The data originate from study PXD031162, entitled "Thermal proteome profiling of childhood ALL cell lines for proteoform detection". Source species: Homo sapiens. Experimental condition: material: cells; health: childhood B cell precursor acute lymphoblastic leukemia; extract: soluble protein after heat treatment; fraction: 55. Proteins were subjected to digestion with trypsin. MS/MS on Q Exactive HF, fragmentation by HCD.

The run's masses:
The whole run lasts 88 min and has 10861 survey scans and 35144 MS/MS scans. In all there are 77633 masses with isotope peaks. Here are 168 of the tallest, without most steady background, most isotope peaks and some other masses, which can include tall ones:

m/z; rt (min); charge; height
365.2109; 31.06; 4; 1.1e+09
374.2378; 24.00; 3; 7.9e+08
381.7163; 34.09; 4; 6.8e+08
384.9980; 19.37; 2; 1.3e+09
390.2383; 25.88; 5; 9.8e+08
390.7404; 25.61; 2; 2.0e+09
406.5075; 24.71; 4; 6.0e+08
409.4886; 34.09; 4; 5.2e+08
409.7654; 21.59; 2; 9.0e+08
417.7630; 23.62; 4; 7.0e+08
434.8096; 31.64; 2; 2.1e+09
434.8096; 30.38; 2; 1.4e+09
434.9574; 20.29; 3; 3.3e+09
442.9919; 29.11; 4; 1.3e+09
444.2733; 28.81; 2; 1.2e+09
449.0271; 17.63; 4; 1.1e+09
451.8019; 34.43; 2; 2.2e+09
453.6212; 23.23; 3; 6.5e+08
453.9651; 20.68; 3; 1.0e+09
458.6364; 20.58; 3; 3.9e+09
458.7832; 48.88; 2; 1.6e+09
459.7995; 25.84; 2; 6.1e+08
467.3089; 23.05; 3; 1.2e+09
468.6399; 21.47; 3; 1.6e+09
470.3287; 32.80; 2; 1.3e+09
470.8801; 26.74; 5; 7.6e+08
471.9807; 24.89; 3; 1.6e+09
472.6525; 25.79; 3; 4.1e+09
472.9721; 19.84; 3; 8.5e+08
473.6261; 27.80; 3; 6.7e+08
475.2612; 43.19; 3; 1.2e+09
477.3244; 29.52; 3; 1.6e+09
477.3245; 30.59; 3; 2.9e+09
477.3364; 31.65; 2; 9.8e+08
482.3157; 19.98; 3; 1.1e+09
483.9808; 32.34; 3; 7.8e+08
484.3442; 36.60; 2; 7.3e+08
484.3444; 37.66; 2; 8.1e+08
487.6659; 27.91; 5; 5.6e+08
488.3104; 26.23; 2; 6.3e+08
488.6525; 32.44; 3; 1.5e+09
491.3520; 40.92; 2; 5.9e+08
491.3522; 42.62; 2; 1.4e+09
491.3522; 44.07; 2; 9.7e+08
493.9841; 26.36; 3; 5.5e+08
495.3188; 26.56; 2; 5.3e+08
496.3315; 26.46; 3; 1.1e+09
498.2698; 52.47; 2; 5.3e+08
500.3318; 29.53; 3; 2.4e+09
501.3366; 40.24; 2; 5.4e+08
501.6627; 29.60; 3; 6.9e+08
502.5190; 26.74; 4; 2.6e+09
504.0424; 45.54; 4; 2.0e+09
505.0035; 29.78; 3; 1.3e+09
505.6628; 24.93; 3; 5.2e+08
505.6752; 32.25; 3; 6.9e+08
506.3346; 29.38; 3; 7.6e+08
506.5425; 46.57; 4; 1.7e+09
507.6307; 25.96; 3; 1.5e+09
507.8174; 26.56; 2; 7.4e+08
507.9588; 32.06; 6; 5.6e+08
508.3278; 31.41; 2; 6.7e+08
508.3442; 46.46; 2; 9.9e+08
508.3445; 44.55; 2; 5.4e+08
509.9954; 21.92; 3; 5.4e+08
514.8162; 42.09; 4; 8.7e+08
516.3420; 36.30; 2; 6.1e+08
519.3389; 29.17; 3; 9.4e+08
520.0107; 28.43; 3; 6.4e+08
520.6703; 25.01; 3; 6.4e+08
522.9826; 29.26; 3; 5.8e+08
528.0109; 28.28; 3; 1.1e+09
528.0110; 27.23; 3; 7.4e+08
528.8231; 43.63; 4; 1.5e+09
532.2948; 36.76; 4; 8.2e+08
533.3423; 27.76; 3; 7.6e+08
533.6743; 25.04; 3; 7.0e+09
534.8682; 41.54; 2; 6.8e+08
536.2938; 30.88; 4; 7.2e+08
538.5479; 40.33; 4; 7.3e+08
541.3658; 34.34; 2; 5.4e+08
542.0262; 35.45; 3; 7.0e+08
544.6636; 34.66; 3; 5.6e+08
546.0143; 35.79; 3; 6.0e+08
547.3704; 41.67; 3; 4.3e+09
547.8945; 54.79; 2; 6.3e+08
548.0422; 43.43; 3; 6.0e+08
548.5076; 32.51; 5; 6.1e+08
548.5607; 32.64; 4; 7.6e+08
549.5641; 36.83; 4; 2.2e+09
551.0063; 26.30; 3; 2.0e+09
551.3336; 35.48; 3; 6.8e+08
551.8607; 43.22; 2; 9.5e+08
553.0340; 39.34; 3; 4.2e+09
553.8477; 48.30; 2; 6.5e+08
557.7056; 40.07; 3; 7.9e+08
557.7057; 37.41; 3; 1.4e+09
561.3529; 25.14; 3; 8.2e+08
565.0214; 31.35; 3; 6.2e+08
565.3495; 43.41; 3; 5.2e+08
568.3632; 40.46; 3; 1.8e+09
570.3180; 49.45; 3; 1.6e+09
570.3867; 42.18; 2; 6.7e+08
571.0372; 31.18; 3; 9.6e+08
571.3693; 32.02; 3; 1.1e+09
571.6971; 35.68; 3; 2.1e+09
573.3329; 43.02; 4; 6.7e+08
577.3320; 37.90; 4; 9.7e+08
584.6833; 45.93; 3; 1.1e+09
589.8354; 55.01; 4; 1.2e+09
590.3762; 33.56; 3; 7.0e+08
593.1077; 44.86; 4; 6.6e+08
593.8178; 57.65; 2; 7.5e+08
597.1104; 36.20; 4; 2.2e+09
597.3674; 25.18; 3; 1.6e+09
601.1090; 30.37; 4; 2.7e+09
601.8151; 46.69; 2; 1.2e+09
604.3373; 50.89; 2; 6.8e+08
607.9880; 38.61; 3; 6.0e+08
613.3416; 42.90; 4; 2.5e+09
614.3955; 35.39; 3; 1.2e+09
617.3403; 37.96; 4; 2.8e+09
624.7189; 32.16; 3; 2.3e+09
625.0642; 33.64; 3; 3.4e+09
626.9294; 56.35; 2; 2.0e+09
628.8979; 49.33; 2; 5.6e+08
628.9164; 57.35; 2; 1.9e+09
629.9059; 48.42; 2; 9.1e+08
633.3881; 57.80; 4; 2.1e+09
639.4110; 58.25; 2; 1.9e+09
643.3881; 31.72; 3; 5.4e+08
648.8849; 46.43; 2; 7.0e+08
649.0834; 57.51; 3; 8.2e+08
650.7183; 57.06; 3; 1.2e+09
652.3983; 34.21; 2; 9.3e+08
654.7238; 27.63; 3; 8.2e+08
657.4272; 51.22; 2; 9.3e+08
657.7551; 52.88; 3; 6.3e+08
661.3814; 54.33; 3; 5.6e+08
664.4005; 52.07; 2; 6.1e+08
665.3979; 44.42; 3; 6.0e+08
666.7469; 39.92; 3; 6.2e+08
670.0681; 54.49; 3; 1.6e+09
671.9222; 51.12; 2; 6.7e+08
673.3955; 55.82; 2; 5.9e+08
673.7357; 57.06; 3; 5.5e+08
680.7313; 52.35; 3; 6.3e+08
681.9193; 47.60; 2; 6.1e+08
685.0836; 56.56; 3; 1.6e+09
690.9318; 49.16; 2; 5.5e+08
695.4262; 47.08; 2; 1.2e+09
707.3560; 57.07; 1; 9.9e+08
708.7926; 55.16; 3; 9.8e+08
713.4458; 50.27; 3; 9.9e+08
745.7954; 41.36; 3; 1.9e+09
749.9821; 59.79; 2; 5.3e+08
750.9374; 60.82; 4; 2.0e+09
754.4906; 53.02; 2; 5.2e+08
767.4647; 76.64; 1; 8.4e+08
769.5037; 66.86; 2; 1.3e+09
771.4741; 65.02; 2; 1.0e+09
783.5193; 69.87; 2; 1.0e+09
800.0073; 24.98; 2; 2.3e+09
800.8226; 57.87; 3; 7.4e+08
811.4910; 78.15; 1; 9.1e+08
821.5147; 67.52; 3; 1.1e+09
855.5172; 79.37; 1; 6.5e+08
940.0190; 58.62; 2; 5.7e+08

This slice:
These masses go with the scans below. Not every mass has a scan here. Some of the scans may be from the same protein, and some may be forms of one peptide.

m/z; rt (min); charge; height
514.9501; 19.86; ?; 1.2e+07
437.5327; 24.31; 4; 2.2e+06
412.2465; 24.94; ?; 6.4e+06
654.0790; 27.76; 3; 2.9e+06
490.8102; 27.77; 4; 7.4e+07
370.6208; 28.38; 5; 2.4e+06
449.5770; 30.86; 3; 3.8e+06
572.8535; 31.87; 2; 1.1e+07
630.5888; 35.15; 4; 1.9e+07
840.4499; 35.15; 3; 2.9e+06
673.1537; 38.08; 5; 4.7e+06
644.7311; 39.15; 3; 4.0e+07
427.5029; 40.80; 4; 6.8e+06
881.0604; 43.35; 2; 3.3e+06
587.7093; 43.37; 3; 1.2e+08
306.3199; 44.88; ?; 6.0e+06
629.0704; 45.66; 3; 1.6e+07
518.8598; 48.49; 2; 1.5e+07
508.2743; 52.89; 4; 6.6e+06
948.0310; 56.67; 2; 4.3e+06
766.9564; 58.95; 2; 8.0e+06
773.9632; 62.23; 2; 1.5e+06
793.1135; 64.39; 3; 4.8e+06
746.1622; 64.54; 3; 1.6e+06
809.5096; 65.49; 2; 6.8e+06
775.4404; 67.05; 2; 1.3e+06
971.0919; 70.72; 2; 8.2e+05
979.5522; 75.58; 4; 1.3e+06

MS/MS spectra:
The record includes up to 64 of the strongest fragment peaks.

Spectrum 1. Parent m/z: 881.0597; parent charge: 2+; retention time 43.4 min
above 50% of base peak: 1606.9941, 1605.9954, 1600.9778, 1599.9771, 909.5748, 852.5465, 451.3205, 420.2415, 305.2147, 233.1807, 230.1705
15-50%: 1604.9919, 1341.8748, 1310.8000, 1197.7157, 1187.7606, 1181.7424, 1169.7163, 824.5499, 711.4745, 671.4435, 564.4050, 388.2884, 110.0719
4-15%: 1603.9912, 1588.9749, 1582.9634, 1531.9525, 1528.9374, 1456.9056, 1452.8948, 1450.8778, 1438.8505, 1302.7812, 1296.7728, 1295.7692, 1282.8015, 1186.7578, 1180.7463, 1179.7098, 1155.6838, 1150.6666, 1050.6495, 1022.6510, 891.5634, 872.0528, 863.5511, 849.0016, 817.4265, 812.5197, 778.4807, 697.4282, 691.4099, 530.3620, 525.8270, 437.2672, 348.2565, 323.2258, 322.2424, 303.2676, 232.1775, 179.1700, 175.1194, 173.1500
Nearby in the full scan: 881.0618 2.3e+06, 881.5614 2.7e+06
Peak identities:
y1: 451.3205
y2: 564.4050
y3: 711.4745
y4: 812.5197
y5: 909.5748
y6: 1341.8748
y6^2+: 671.4435
b1: 420.2415
b2: 852.5465
b4: 1050.6495
b4^2+: 525.8270
b5: 1197.7157
b6: 1310.8000
y5-18: 891.5634
b5-18: 1179.7098
a2: 824.5499
a4: 1022.6510
a5: 1169.7163
a6: 1282.8015
precursor-18^2+: 872.0528
int(K(+304.21)PTF): 778.4807
whole tag: 305.2147
Interpretation: (+304.21)-DK(+304.21)PTFIK(+304.21)
ID confidence: very high
Next best: none close

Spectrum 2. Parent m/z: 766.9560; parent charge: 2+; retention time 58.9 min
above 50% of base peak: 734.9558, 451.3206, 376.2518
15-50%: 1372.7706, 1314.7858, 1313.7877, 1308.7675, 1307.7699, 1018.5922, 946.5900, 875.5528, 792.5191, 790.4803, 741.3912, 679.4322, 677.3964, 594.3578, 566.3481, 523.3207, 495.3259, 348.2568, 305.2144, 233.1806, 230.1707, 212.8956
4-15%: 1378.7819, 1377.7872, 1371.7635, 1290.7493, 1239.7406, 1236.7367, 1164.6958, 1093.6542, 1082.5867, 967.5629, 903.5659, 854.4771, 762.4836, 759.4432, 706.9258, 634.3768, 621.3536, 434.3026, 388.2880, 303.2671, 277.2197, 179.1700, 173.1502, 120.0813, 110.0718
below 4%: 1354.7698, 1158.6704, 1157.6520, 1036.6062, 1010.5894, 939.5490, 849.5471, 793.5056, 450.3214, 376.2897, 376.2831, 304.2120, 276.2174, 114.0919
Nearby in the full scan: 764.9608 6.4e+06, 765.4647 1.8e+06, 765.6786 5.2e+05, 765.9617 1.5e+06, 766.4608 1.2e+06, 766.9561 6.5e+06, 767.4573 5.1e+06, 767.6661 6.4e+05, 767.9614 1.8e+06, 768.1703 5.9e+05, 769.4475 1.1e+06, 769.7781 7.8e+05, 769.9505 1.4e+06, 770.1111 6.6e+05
Peak identities:
y1: 451.3206
y2: 566.3481
y3: 679.4322
y4: 792.5191
y5: 939.5490
y6: 1010.5894
y7: 1157.6520
b1: 376.2518
b2: 523.3207
b3: 594.3578
b4: 741.3912
b5: 854.4771
b6: 967.5629
b7: 1082.5867
y5-64: 875.5528
y6-64: 946.5900
y7-64: 1093.6542
b4-64: 677.3964
b5-64: 790.4803
b6-64: 903.5659
b7-64: 1018.5922
a1: 348.2568
a2: 495.3259
precursor-64^2+: 734.9558
immonium F: 120.0813
whole tag: 305.2144
Interpretation: (+304.21)-AFAM(+15.99)IIDK(+304.21)
ID confidence: very high
Next best: none close

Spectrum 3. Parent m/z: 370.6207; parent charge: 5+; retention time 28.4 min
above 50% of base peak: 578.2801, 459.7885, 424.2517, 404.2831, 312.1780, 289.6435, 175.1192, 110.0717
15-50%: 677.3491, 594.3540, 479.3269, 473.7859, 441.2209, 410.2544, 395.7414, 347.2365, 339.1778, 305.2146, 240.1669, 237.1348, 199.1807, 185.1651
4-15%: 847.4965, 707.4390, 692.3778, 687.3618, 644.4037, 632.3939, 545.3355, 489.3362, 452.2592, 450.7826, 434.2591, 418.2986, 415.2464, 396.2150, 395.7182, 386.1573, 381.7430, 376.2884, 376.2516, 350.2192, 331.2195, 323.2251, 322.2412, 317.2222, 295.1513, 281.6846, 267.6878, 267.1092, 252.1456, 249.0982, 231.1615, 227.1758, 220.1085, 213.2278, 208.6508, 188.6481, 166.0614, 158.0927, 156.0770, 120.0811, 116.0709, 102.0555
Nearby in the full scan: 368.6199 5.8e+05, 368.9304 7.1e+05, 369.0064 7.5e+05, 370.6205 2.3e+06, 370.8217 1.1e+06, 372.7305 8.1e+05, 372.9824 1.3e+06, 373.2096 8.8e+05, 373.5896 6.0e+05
Peak identities:
y1: 175.1192
y2: 312.1780
y3: 441.2209
y4: 578.2801
y4^2+: 289.6435
y5: 677.3491
y5^2+: 339.1778
y6^2+: 395.7182
y7^2+: 452.2592
b1^2+: 231.1615
b2^2+: 281.6846
b3^2+: 331.2195
b4^2+: 395.7414
b5: 847.4965
b5^2+: 424.2517
b6^2+: 473.7859
y1-17: 158.0927
y2-17: 295.1513
b2-17: 545.3355
b3-17: 644.4037
b5-18^2+: 415.2464
int(LI-28): 199.1807
int(LI): 227.1758
int(VH): 237.1348
int(HE-18): 249.0982
int(HE): 267.1092
int(IVH): 350.2192
immonium E: 102.0555
immonium H: 110.0717
whole tag: 305.2146
Interpretation: (+304.21)-RTVEGVLIVHEHR
ID confidence: very high
Next best: none close

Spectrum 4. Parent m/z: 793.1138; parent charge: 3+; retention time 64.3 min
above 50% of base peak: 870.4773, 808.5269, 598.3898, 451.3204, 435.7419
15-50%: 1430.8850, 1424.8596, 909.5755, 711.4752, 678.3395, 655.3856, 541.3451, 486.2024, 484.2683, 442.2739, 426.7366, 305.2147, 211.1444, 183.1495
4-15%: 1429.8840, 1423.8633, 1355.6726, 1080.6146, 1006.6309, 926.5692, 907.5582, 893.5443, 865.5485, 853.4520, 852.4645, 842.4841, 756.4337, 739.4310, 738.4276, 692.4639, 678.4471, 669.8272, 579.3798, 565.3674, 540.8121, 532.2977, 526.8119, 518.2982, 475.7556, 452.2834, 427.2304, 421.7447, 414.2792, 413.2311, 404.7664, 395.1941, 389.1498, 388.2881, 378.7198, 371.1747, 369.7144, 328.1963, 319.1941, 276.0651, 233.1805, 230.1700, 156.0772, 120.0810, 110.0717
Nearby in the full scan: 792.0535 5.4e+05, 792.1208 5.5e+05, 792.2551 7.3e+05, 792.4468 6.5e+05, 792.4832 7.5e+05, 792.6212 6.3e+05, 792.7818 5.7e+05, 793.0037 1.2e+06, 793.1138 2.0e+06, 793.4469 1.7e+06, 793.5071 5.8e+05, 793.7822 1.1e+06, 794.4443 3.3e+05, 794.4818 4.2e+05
Peak identities:
y1: 451.3204
y2: 598.3898
y3: 711.4752
y4: 808.5269
y4^2+: 404.7664
y5: 909.5755
b1: 442.2739
b2: 541.3451
b3: 655.3856
b3^2+: 328.1963
b4: 756.4337
b4^2+: 378.7198
b5: 870.4773
b5^2+: 435.7419
b6^2+: 484.2683
b7: 1080.6146
b7^2+: 540.8121
b9: 1355.6726
b9^2+: 678.3395
b3-18^2+: 319.1941
b4-18: 738.4276
b4-18^2+: 369.7144
b5-18: 852.4645
b5-17: 853.4520
b5-18^2+: 426.7366
b5-17^2+: 427.2304
b6-17^2+: 475.7556
b7-17^2+: 532.2977
b9-17^2+: 669.8272
a1: 414.2792
a5: 842.4841
int(PL-28): 183.1495
int(PL): 211.1444
int(C(+57.02)D): 276.0651
int(PLC(+57.02)): 371.1747
int(LC(+57.02)D): 389.1498
int(PLC(+57.02)D): 486.2024
immonium H: 110.0717
immonium F: 120.0810
whole tag: 305.2147
Interpretation: (+304.21)-HVNTNPLC(+57.02)DLTPIFK(+304.21)
ID confidence: very high
Next best: none close

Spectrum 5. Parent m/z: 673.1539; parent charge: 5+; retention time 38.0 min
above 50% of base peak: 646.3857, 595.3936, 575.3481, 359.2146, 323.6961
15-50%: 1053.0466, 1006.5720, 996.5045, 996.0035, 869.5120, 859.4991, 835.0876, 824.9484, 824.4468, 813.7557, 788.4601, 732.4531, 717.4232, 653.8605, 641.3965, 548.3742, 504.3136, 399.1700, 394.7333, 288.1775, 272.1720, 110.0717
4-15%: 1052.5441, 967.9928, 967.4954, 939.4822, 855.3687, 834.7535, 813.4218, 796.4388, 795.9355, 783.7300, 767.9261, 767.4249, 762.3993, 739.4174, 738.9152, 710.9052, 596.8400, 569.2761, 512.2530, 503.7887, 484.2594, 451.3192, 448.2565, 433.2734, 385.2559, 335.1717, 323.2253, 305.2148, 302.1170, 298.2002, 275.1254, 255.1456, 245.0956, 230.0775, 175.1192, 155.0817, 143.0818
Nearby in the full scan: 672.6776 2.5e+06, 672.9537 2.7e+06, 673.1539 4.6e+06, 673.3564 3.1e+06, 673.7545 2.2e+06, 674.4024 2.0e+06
Peak identities:
y1: 175.1192
y2: 272.1720
y3: 385.2559
y5: 595.3936
y5^2+: 298.2002
y6: 732.4531
y7: 869.5120
y8: 1006.5720
y8^2+: 503.7887
y10^2+: 596.8400
y11^2+: 653.8605
y13^2+: 738.9152
y14^2+: 767.4249
y15^2+: 795.9355
y16^2+: 824.4468
y20^2+: 967.4954
y21^2+: 996.0035
y22^2+: 1052.5441
y26^3+: 834.7535
b2: 433.2734
b3: 504.3136
b4: 575.3481
b5: 646.3857
b6: 717.4232
b7: 788.4601
b8: 859.4991
y2-17: 255.1456
int(AA): 143.0818
int(PG): 155.0817
int(GGD): 230.0775
int(PM(+15.99)): 245.0956
int(HH): 275.1254
int(GPM(+15.99)): 302.1170
int(PGPM(+15.99)): 399.1700
int(PGPM(+15.99)L): 512.2530
int(PGPM(+15.99)LG): 569.2761
immonium H: 110.0717
whole tag: 305.2148
y13^2+ M+1: 739.4174
y14^2+ M+1: 767.9261
y15^2+ M+1: 796.4388
y16^2+ M+1: 824.9484
y26^3+ M+1: 835.0876
y20^2+ M+1: 967.9928
y21^2+ M+1: 996.5045
y22^2+ M+1: 1053.0466
Interpretation: (+304.21)-GAAAAAAAPGPM(+15.99)LGGGGDGGGGLNSVHHHPLLPR selected as M+1
ID confidence: high
Next best: none close

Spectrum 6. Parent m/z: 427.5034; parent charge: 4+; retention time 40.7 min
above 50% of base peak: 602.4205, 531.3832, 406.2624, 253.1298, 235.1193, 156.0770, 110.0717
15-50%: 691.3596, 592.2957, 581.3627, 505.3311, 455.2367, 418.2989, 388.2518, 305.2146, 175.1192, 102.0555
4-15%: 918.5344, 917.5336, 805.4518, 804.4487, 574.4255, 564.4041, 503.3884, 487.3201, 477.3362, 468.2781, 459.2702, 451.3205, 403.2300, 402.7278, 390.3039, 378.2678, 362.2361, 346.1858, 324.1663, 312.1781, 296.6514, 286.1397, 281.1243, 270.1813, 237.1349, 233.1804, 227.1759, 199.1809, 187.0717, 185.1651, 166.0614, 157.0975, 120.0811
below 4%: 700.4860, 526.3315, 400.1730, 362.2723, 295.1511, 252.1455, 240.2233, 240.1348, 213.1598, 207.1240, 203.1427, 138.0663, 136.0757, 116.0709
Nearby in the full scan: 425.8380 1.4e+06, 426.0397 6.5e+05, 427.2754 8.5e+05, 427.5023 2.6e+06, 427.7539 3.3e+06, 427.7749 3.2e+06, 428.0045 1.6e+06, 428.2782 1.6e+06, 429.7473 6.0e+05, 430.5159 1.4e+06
Peak identities:
y1: 175.1192
y2: 312.1781
y3: 455.2367
y4: 592.2957
y4^2+: 296.6514
y5: 691.3596
y5^2+: 346.1858
y6: 804.4487
y6^2+: 402.7278
y7: 917.5336
y7^2+: 459.2702
b1: 406.2624
b2: 505.3311
y2-17: 295.1511
b2-18: 487.3201
a1: 378.2678
a2: 477.3362
int(GVL): 270.1813
int(VEG): 286.1397
immonium E: 102.0555
immonium H: 110.0717
whole tag: 305.2146
Interpretation: (+304.21)-TVEGVLIVHE(+14.02)HR
ID confidence: high
Next best: none close

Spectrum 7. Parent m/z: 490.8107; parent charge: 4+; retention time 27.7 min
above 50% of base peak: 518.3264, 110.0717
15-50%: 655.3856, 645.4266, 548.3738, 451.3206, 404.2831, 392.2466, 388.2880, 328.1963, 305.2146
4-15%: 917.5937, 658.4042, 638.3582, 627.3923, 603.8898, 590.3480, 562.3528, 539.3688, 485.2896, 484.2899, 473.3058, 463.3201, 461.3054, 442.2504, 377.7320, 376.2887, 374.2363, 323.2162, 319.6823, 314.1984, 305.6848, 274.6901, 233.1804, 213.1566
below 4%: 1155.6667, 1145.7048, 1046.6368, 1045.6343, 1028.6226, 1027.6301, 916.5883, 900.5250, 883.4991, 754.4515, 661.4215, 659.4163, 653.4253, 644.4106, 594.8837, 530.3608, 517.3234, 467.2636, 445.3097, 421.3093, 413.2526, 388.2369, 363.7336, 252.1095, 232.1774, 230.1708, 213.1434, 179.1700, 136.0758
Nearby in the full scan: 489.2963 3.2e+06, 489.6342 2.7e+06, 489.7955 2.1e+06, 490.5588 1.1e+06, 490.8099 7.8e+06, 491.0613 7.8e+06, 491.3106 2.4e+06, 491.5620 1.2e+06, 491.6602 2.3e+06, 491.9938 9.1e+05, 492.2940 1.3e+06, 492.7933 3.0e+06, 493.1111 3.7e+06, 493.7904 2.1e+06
Peak identities:
y1: 451.3206
y2: 548.3738
y2^2+: 274.6901
y3: 645.4266
y3^2+: 323.2162
y4^2+: 539.3688
y5^2+: 603.8898
y6^2+: 653.4253
b1: 404.2831
b2: 518.3264
b3: 655.3856
b3^2+: 328.1963
b4: 754.4515
b4^2+: 377.7320
b5: 883.4991
b5^2+: 442.2504
b6^2+: 658.4042
y2-18: 530.3608
y5-18^2+: 594.8837
b3-17: 638.3582
b3-17^2+: 319.6823
a1: 376.2887
a3: 627.3923
int(NH): 252.1095
int(EK(+304.21)): 562.3528
int(VEK(+304.21)): 661.4215
immonium H: 110.0717
whole tag: 305.2146
Interpretation: (+304.21)-VNHVEK(+304.21)PPK(+304.21)
ID confidence: very high
Next best: none close

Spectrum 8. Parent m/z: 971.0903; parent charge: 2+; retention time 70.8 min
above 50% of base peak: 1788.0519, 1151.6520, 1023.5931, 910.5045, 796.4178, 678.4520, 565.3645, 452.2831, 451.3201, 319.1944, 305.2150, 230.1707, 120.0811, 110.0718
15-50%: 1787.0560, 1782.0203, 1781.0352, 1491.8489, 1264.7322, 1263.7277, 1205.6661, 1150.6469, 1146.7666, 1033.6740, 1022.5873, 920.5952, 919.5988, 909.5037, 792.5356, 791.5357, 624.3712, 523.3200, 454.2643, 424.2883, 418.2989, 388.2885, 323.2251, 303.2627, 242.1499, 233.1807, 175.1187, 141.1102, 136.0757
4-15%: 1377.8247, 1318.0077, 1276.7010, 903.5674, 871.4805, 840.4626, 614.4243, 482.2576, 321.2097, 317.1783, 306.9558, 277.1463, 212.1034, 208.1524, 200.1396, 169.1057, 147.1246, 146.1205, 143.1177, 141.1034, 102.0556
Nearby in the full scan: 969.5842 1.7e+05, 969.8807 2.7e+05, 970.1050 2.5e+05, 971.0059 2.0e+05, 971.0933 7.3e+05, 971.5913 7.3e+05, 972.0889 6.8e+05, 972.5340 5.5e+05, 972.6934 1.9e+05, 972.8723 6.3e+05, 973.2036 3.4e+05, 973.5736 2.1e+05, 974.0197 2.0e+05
Peak identities:
y1: 451.3201
y2: 565.3645
y3: 678.4520
y4: 791.5357
y5: 919.5988
b1: 452.2831
b2: 523.3200
b3: 624.3712
b5: 796.4178
b6: 909.5037
b7: 1022.5873
b8: 1150.6469
b9: 1263.7277
a1: 424.2883
immonium F: 120.0811
whole tag: 305.2150
b6 M+1: 910.5045
Interpretation: (+304.21)-FATGDIIQIINK(+304.21)
ID confidence: very high
Next best: none close

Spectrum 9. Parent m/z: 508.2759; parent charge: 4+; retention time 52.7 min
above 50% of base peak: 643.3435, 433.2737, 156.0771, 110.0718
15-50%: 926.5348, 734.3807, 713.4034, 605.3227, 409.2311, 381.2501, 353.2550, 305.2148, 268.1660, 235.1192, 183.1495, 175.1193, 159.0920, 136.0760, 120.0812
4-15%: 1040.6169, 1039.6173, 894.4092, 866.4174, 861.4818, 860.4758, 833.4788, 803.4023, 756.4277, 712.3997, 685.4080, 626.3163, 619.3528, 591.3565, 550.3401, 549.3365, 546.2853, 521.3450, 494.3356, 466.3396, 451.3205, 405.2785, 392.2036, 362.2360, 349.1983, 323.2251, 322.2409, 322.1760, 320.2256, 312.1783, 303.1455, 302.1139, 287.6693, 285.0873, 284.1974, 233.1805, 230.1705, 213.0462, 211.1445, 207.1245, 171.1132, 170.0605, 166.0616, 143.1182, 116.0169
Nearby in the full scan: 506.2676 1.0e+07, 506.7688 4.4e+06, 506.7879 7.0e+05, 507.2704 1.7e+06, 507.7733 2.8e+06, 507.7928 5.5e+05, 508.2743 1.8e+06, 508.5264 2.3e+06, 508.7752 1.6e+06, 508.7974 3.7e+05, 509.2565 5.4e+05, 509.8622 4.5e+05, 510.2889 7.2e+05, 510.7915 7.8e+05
Peak identities:
y1: 175.1193
y2: 312.1783
y3: 409.2311
y4: 546.2853
y5: 643.3435
y5^2+: 322.1760
y6: 756.4277
y8: 926.5348
y9: 1039.6173
b1: 433.2737
b2: 619.3528
b3: 734.3807
b4: 894.4092
y3-17: 392.2036
y5-17: 626.3163
a1: 405.2785
a2: 591.3565
a4: 866.4174
int(LG-28): 143.1182
int(LG): 171.1132
int(PL-28): 183.1495
int(PH-28): 207.1245
int(PL): 211.1445
int(PH): 235.1192
int(PLG): 268.1660
int(LGL): 284.1974
int(WD): 302.1139
int(PLGL): 381.2501
int(PLGLI): 494.3356
immonium H: 110.0718
immonium W: 159.0920
whole tag: 305.2148
Interpretation: (+304.21)-QWDC(+57.02)PLGLIPHPHR
ID confidence: very high
Next best: none close

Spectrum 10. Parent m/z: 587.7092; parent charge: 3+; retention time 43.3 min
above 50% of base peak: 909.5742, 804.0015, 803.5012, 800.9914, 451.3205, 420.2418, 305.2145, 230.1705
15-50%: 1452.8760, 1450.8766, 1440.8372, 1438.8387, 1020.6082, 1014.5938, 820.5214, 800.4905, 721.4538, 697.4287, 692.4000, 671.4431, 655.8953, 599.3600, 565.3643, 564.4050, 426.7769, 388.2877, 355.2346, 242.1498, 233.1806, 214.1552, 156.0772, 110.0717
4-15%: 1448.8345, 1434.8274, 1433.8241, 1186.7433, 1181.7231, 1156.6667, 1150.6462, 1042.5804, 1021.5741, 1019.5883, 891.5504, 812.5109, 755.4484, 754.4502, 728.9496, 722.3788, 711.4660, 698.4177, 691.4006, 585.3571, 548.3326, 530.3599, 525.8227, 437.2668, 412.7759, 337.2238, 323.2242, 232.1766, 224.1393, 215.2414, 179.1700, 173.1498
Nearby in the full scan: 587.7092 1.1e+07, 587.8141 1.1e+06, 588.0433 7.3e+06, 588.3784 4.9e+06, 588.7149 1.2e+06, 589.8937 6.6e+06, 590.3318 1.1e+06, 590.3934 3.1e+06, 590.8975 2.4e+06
The same neutral mass as scan 1, at another charge and at about the same time. Recurring here: that scan's b1, b4^2+, y1, y2, y3, y4, y5 and y6^2+.
Peak identities:
y1: 451.3205
y2: 564.4050
y3: 711.4660
y4: 812.5109
y5: 909.5742
y6^2+: 671.4431
b1: 420.2418
b2^2+: 426.7769
b4^2+: 525.8227
b5^2+: 599.3600
b6^2+: 655.8953
whole tag: 305.2145
Interpretation: (+304.21)-DK(+304.21)PTFIK(+304.21)
ID confidence: very high
Next best: none close

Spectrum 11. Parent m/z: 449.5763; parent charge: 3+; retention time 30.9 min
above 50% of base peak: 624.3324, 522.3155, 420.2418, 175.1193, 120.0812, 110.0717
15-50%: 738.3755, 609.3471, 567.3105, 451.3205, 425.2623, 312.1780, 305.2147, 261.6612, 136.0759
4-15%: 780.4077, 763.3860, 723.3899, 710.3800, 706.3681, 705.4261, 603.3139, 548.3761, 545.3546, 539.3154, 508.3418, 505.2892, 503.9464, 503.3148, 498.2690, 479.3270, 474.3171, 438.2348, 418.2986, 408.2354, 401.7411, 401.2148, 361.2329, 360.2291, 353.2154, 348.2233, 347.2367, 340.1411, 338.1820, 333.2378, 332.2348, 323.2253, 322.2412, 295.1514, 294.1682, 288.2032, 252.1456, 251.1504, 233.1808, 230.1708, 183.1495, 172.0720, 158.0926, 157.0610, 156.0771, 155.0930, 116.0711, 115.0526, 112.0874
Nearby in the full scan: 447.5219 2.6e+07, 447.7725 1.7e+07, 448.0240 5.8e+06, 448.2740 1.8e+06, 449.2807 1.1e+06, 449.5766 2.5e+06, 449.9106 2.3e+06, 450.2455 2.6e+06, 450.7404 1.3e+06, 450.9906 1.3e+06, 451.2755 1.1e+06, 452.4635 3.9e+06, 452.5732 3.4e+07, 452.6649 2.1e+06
Peak identities:
y1: 175.1193
y2: 312.1780
y3: 425.2623
y4: 522.3155
y4^2+: 261.6612
y5: 609.3471
y6: 723.3899
y7: 780.4077
b1: 420.2418
b2: 567.3105
b3: 624.3324
b4: 738.3755
y1-17: 158.0926
y2-18: 294.1682
y2-17: 295.1514
y3-17: 408.2354
y4-17: 505.2892
y6-17: 706.3681
y7-17: 763.3860
a2: 539.3154
a4: 710.3800
int(GN): 172.0720
int(LH): 251.1504
immonium H: 110.0717
immonium R-17: 112.0874
immonium F: 120.0812
whole tag: 305.2147
Interpretation: (+304.21)-DFGNSPLHR
ID confidence: very high
Next best: none close

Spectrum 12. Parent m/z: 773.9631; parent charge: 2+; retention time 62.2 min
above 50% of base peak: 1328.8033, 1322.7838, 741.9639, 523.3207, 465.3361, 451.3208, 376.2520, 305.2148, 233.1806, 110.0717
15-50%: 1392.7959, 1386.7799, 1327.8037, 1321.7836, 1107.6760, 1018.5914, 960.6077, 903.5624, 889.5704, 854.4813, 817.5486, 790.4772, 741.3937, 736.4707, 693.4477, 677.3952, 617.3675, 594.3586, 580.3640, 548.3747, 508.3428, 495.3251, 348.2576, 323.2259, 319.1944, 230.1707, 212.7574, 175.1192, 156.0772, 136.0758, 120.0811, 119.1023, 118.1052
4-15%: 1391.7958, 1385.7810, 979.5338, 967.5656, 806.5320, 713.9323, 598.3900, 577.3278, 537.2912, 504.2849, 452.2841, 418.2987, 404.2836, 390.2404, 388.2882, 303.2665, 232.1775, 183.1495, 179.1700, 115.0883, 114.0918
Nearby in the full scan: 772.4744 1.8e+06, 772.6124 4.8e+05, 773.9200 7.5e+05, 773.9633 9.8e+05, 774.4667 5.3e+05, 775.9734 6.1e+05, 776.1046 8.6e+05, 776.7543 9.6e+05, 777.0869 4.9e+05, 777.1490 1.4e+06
Peak identities: no ion series assigned
Interpretation: unidentified

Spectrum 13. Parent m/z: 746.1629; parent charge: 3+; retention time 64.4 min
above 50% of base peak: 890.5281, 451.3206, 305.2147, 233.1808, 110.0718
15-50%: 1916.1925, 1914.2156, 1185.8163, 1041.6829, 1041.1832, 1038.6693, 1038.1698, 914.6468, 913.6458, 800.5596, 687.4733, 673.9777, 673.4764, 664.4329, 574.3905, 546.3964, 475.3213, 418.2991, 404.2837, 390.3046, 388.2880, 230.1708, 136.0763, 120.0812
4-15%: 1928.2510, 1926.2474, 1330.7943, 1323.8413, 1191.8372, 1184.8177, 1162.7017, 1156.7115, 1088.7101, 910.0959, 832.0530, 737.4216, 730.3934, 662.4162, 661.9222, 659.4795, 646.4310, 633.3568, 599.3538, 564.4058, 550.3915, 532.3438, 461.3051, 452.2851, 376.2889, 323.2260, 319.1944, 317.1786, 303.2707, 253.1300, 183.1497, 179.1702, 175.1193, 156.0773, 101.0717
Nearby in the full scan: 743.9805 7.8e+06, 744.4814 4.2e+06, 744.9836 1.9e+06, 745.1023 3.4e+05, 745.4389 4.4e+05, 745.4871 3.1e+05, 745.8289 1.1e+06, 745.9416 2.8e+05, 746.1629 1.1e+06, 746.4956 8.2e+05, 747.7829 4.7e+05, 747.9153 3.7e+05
Peak identities:
y1: 451.3206
y2: 550.3915
y3: 664.4329
y5: 890.5281
y6^2+: 661.9222
b1: 418.2991
b2: 475.3213
b3: 574.3905
b4: 687.4733
b5: 800.5596
b6: 913.6458
b7^2+: 673.4764
a1: 390.3046
a3: 546.3964
a4: 659.4795
whole tag: 305.2147
b7^2+ M+1: 673.9777
b6 M+1: 914.6468
Interpretation: (+304.21)-LGVLLLK(+304.21)PENVK(+304.21) selected as M+1
ID confidence: very high
Next best: none close

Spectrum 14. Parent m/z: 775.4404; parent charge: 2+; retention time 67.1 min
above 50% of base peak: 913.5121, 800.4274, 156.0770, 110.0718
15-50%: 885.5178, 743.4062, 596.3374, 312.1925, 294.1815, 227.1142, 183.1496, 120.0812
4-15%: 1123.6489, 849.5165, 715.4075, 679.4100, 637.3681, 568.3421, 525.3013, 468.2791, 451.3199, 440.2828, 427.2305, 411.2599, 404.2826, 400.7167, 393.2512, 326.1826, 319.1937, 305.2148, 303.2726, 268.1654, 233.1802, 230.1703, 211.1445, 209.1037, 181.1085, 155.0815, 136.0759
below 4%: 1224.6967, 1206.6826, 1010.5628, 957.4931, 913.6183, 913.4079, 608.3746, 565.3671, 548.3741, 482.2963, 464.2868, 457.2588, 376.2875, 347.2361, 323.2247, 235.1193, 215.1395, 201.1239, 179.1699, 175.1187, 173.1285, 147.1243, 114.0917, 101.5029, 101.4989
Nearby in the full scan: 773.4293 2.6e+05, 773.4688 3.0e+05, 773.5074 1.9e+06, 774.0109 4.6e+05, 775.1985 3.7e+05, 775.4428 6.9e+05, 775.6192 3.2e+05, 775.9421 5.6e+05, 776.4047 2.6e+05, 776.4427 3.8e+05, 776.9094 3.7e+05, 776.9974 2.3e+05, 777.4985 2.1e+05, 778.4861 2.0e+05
Peak identities:
y1: 156.0770
y2: 227.1142
y3: 326.1826
y4: 427.2305
y6: 637.3681
b1: 468.2791
b2: 525.3013
b3: 596.3374
b4: 743.4062
b5: 800.4274
b6: 913.5121
b7: 1010.5628
b8: 1123.6489
b9: 1224.6967
y2-18: 209.1037
b9-18: 1206.6826
a1: 440.2828
a3: 568.3421
a4: 715.4075
a6: 885.5178
int(TV-28): 173.1285
int(LP-28): 183.1496
int(TV): 201.1239
int(LP): 211.1445
int(IT): 215.1395
int(GLP): 268.1654
int(PIT-18): 294.1815
int(PIT): 312.1925
int(PITV): 411.2599
int(PITVA): 482.2963
immonium H: 110.0718
immonium F: 120.0812
immonium Y: 136.0759
whole tag: 305.2148
Interpretation: (+304.21)-YGAFGLPITVAH
ID confidence: very high
Next best: none close

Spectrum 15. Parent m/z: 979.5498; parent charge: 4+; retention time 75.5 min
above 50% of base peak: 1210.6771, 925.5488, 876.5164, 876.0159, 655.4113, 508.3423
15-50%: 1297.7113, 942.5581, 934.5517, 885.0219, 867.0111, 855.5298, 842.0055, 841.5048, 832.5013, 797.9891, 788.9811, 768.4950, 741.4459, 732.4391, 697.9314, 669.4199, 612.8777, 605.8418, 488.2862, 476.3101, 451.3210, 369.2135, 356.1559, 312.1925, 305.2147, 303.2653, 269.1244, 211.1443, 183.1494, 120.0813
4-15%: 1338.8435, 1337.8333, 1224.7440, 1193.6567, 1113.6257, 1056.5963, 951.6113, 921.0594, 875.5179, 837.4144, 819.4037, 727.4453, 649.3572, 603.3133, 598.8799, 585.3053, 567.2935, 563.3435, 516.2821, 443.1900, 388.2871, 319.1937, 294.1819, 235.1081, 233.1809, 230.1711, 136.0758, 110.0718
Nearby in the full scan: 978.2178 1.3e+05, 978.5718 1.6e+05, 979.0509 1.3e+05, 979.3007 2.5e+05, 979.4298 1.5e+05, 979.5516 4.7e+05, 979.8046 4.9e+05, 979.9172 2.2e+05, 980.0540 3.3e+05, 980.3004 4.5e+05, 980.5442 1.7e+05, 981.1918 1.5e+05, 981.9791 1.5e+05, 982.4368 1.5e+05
Peak identities:
y1: 451.3210
y2: 508.3423
y3: 655.4113
y4: 768.4950
y5: 855.5298
y6: 942.5581
y7: 1056.5963
y8: 1113.6257
y9: 1210.6771
y9^2+: 605.8418
y10: 1297.7113
y10^2+: 649.3572
b3: 951.6113
b3^2+: 476.3101
b5^2+: 563.3435
b6: 1224.7440
b6^2+: 612.8777
b7: 1337.8333
b7^2+: 669.4199
b8^2+: 697.9314
b9^2+: 741.4459
b10^2+: 797.9891
b11^2+: 841.5048
b12^2+: 885.0219
b13^2+: 934.5517
y9-17: 1193.6567
b9-18^2+: 732.4391
b10-18^2+: 788.9811
b11-18^2+: 832.5013
b12-18^2+: 876.0159
int(PL-28): 183.1494
int(PL): 211.1443
int(FS): 235.1081
int(PGN): 269.1244
int(PLT-18): 294.1819
int(PLT): 312.1925
int(SPGN): 356.1559
int(PLTG): 369.2135
int(PGNSS): 443.1900
int(PLTGF): 516.2821
int(PLTGFS): 603.3133
immonium F: 120.0813
whole tag: 305.2147
b11^2+ M+1: 842.0055
b12-18^2+ M+1: 876.5164
b7 M+1: 1338.8435
Interpretation: (+304.21)-K(+304.21)VDSSVLGSLSSVPLTGFSFSPGNSSLFGK(+304.21) selected as M+1
ID confidence: very high
Next best: none close

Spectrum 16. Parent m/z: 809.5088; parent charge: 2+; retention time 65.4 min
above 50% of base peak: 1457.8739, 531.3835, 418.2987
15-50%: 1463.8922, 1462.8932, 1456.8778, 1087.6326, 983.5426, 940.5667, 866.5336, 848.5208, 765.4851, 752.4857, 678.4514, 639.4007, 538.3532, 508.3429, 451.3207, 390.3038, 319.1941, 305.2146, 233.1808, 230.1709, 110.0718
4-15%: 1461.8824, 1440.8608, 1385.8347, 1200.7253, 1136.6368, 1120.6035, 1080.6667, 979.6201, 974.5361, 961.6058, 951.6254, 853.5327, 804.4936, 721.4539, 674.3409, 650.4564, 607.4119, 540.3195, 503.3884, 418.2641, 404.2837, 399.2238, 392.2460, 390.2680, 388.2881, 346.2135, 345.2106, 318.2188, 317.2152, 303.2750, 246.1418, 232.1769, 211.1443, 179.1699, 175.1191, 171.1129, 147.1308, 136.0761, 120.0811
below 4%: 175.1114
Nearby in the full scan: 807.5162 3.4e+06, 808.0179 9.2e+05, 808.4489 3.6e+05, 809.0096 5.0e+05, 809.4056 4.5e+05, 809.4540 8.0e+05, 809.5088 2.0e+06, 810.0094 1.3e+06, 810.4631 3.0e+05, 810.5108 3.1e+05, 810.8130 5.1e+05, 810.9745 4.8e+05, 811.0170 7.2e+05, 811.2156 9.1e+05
Peak identities:
y1: 451.3207
y2: 538.3532
y3: 639.4007
y4: 752.4857
y5: 853.5327
y6: 940.5667
y7: 1087.6326
y8: 1200.7253
b1: 418.2987
b2: 531.3835
b3: 678.4514
b4: 765.4851
b5: 866.5336
b6: 979.6201
b7: 1080.6667
y5-18^2+: 418.2641
b5-18: 848.5208
b6-18: 961.6058
a1: 390.3038
a2: 503.3884
a3: 650.4564
a6: 951.6254
immonium F: 120.0811
whole tag: 305.2146
Interpretation: (+304.21)-LIFSTITSK(+304.21)
ID confidence: very high
Next best: none close

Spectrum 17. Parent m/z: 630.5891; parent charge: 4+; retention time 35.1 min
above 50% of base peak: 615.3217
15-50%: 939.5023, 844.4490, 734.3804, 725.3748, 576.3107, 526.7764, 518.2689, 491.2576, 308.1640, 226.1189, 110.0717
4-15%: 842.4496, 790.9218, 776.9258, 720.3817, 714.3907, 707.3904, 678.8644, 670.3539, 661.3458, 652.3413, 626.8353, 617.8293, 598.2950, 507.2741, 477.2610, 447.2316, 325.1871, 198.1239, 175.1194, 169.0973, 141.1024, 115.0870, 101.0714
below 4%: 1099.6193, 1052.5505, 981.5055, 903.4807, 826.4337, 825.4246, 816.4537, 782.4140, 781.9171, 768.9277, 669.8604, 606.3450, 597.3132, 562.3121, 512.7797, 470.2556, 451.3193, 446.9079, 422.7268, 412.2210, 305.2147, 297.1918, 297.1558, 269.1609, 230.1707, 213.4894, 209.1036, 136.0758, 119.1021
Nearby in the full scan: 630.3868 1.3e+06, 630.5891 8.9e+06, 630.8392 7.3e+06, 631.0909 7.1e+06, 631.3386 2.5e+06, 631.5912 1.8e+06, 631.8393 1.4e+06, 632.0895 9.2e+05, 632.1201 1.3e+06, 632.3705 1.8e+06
Peak identities:
y1: 175.1194
y5: 447.2316
y6: 518.2689
y7: 615.3217
y7^2+: 308.1640
y8: 714.3907
y9: 842.4496
y10: 939.5023
y10^2+: 470.2556
b2: 507.2741
b3: 606.3450
b4: 707.3904
b5: 844.4490
b5^2+: 422.7268
b6: 981.5055
b6^2+: 491.2576
b7: 1052.5505
b7^2+: 526.7764
b8^2+: 576.3107
b9^2+: 626.8353
b10^2+: 670.3539
b11^2+: 734.3804
b12^2+: 790.9218
b14^2+: 903.4807
b21^3+: 782.4140
y7-18: 597.3132
y7-17: 598.2950
y9-17: 825.4246
b5-18: 826.4337
b9-18^2+: 617.8293
b10-18^2+: 661.3458
b11-18^2+: 725.3748
b12-18^2+: 781.9171
a5: 816.4537
int(PA-28): 141.1024
int(PA): 169.0973
int(PQ-28): 198.1239
int(HA): 209.1036
int(PQ): 226.1189
int(PAGA): 297.1558
int(PQV): 325.1871
immonium Q: 101.0714
immonium H: 110.0717
whole tag: 305.2147
Interpretation: (+304.21)-SDVTHHAVTSQLPQVPAGAGSR
ID confidence: very high
Next best: none close

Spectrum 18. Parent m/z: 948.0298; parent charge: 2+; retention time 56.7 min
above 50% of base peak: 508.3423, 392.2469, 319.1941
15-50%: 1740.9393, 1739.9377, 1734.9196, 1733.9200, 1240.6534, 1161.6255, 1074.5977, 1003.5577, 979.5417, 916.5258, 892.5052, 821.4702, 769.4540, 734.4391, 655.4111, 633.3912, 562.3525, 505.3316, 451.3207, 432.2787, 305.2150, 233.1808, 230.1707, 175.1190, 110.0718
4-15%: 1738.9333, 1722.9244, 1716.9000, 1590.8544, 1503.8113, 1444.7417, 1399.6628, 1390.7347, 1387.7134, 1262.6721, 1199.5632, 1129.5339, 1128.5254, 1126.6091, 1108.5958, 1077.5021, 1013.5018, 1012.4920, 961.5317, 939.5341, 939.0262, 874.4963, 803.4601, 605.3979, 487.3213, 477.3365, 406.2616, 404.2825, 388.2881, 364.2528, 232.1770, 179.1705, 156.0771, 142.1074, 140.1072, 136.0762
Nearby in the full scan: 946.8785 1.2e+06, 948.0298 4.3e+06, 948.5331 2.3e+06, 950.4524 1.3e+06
Peak identities:
y1: 451.3207
y2: 508.3423
y3: 655.4111
y4: 769.4540
y5: 916.5258
y6: 1003.5577
y7: 1074.5977
y8: 1161.6255
y9: 1262.6721
y11: 1390.7347
y12: 1503.8113
b1: 392.2469
b2: 505.3316
b3: 562.3525
b4: 633.3912
b5: 734.4391
b6: 821.4702
b7: 892.5052
b8: 979.5417
b9: 1126.6091
b10: 1240.6534
b11: 1387.7134
b12: 1444.7417
b2-18: 487.3213
b6-18: 803.4601
b7-18: 874.4963
b8-18: 961.5317
b9-18: 1108.5958
a1: 364.2528
a2: 477.3365
a4: 605.3979
precursor-18^2+: 939.0262
whole tag: 305.2150
precursor-18^2+ M+1: 939.5341
Interpretation: (+304.21)-SLGATSASFNFGK(+304.21)
ID confidence: very high
Next best: none close

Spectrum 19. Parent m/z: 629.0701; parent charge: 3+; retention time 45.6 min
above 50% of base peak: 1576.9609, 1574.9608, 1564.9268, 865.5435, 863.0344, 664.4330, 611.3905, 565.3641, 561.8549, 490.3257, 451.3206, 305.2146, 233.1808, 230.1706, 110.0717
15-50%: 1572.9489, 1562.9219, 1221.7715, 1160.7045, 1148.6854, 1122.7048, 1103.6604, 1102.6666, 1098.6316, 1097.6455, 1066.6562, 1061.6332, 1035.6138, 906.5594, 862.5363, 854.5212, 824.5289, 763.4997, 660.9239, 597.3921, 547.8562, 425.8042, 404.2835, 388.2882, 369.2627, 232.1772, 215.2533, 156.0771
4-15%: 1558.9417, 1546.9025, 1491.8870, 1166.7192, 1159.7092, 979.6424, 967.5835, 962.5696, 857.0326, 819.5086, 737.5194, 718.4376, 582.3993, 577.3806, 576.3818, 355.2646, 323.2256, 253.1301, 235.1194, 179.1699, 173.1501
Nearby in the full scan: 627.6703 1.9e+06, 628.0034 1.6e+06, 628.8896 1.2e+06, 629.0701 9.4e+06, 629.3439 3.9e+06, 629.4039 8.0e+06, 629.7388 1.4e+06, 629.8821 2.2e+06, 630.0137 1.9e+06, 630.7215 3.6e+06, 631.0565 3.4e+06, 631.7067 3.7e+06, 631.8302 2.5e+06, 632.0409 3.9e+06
Peak identities:
y1: 451.3206
y2: 565.3641
y3: 664.4330
y4: 763.4997
y5: 906.5594
y7: 1148.6854
b1: 737.5194
b1^2+: 369.2627
b2^2+: 425.8042
b3: 979.6424
b3^2+: 490.3257
b4: 1122.7048
b4^2+: 561.8549
b5: 1221.7715
b5^2+: 611.3905
b6^2+: 660.9239
whole tag: 305.2146
Interpretation: (+304.21)-K(+304.21)LEE(+14.02)VVNK(+304.21)
ID confidence: high
Next best: none close

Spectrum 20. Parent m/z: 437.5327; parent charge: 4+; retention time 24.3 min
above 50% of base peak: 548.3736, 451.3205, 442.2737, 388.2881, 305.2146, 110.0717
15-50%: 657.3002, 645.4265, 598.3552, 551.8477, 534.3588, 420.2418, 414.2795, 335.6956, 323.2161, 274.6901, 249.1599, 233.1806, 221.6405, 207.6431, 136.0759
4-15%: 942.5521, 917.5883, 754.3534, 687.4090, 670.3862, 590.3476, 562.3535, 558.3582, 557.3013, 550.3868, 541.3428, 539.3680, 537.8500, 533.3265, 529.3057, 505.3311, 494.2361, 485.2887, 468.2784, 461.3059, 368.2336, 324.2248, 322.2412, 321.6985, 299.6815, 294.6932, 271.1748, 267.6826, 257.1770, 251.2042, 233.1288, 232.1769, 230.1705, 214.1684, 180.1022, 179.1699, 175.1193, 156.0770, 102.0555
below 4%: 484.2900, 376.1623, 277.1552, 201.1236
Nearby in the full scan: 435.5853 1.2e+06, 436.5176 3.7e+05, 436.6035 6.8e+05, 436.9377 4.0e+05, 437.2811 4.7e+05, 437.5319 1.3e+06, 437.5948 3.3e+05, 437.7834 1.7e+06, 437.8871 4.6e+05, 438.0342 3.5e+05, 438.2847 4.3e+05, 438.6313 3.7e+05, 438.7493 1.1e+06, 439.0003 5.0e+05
Compared with scan 7, the neutral mass is about 213.11 Da lighter. The peaks in common include that scan's y1, y2, y2^2+, y3, y3^2+ and y4^2+. Shifted by that mass, divided by the ion's charge: scan 7's b3 to 442.2737 (b1 here), b3^2+ to 221.6405 (b1^2+ here), b4 to 541.3428 (b2 here), b4^2+ to 271.1748 (b2^2+ here), b5 to 670.3862 (b3 here).
Peak identities:
y1: 451.3205
y2: 548.3736
y2^2+: 274.6901
y3: 645.4265
y3^2+: 323.2161
y4^2+: 539.3680
b1: 442.2737
b1^2+: 221.6405
b2: 541.3428
b2^2+: 271.1748
b3: 670.3862
b3^2+: 335.6956
b4^2+: 551.8477
b4^3+: 368.2336
a1: 414.2795
int(EK(+304.21)-28): 534.3588
int(EK(+304.21)): 562.3535
immonium E: 102.0555
immonium H: 110.0717
whole tag: 305.2146
Interpretation: (+304.21)-HVEK(+304.21)PPK(+304.21)
ID confidence: very high
Next best: none close

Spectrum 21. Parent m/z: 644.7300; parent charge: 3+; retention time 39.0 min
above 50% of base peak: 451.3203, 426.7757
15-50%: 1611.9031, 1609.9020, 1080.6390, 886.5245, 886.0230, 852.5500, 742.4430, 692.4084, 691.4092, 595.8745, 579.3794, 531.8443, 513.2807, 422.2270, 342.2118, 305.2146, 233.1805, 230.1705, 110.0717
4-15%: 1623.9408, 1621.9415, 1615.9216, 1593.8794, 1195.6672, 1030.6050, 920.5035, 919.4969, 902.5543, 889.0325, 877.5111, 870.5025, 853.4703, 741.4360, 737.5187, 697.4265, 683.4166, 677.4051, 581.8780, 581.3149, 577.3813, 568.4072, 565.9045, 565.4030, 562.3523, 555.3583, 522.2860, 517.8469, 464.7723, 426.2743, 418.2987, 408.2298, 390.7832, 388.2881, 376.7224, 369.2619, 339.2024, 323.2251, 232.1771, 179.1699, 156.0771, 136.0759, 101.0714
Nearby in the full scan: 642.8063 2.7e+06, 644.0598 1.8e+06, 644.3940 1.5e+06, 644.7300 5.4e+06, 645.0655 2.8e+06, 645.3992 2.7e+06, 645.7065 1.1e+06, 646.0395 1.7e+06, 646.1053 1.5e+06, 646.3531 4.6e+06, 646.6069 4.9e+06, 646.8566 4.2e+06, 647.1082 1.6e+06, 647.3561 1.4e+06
Peak identities:
y1: 451.3203
y2: 579.3794
y3: 742.4430
y4: 870.5025
y6: 1080.6390
y7: 1195.6672
b1: 737.5187
b1^2+: 369.2619
b2: 852.5500
b2^2+: 426.7757
b4^2+: 531.8443
b5^2+: 595.8745
b6^2+: 677.4051
b7^2+: 741.4360
y2-17: 562.3523
y4-17: 853.4703
int(PLQ): 339.2024
immonium Q: 101.0714
immonium Y: 136.0759
whole tag: 305.2146
Interpretation: (+304.21)-K(+304.21)DPLQYQK(+304.21)
ID confidence: very high
Next best: none close

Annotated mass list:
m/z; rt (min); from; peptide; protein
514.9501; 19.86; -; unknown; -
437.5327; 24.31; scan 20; (+304.21)-HVEK(+304.21)PPK(+304.21); MAP1B
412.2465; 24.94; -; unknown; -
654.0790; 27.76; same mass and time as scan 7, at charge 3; (+304.21)-VNHVEK(+304.21)PPK(+304.21); MAP1B
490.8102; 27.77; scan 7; (+304.21)-VNHVEK(+304.21)PPK(+304.21); MAP1B
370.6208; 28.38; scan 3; (+304.21)-RTVEGVLIVHEHR; NUDT21
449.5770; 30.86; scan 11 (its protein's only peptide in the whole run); (+304.21)-DFGNSPLHR; PTBP2 (rests on one peptide)
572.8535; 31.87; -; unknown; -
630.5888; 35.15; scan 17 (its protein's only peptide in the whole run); (+304.21)-SDVTHHAVTSQLPQVPAGAGSR; HECTD1 (rests on one peptide)
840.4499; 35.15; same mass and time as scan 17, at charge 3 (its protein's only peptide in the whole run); (+304.21)-SDVTHHAVTSQLPQVPAGAGSR; HECTD1 (rests on one peptide)
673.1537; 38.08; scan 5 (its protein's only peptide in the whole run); (+304.21)-GAAAAAAAPGPM(+15.99)LGGGGDGGGGLNSVHHHPLLPR selected as M+1; ARID1B (rests on one peptide)
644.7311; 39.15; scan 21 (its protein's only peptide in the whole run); (+304.21)-K(+304.21)DPLQYQK(+304.21); RMI1 (rests on one peptide)
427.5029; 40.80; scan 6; (+304.21)-TVEGVLIVHE(+14.02)HR; NUDT21
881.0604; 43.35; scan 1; (+304.21)-DK(+304.21)PTFIK(+304.21); DDB2
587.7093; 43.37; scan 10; (+304.21)-DK(+304.21)PTFIK(+304.21); DDB2
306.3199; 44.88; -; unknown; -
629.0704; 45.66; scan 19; (+304.21)-K(+304.21)LEE(+14.02)VVNK(+304.21); ZC3H15
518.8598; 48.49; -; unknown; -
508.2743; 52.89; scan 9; (+304.21)-QWDC(+57.02)PLGLIPHPHR; DDB2
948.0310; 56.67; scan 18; (+304.21)-SLGATSASFNFGK(+304.21); NUP50
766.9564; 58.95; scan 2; (+304.21)-AFAM(+15.99)IIDK(+304.21); PCBP1 (or a close relative)
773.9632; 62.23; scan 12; unknown; -
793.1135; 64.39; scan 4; (+304.21)-HVNTNPLC(+57.02)DLTPIFK(+304.21); NUP50
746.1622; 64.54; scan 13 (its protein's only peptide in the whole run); (+304.21)-LGVLLLK(+304.21)PENVK(+304.21) selected as M+1; RMI1 (rests on one peptide)
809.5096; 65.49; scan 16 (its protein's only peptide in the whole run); (+304.21)-LIFSTITSK(+304.21); PSMC4 (rests on one peptide)
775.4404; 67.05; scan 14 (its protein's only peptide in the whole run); (+304.21)-YGAFGLPITVAH; GSTK1 (rests on one peptide)
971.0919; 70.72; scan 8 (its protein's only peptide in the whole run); (+304.21)-FATGDIIQIINK(+304.21); MPP1 (rests on one peptide)
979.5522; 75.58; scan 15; (+304.21)-K(+304.21)VDSSVLGSLSSVPLTGFSFSPGNSSLFGK(+304.21) selected as M+1; NUP50

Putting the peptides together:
- Scans 1, 9 and 10: 2 peptides of DNA damage-binding protein 2 (DDB2, Q92466). These scans cover residues 145-151 and 319-332 of its 427 residues.
- Scans 3 and 6: 2 peptides of Cleavage and polyadenylation specificity factor subunit 5 (NUDT21, O43809). These scans cover residues 78-90 of its 227 residues.
- Scans 4, 15 and 18: 3 peptides of Nuclear pore complex protein Nup50 (NUP50, Q9UKX7). These scans cover residues 174-188 and 263-305 of its 468 residues.
- Scans 7 and 20: 2 peptides of Microtubule-associated protein 1B (MAP1B, P46821). These scans cover residues 571-579 of its 2468 residues.
- Scans 13 and 21: 2 peptides of RecQ-mediated genome instability protein 1 (RMI1, Q9H9A7). These scans cover residues 177-188 and 566-573 of its 625 residues.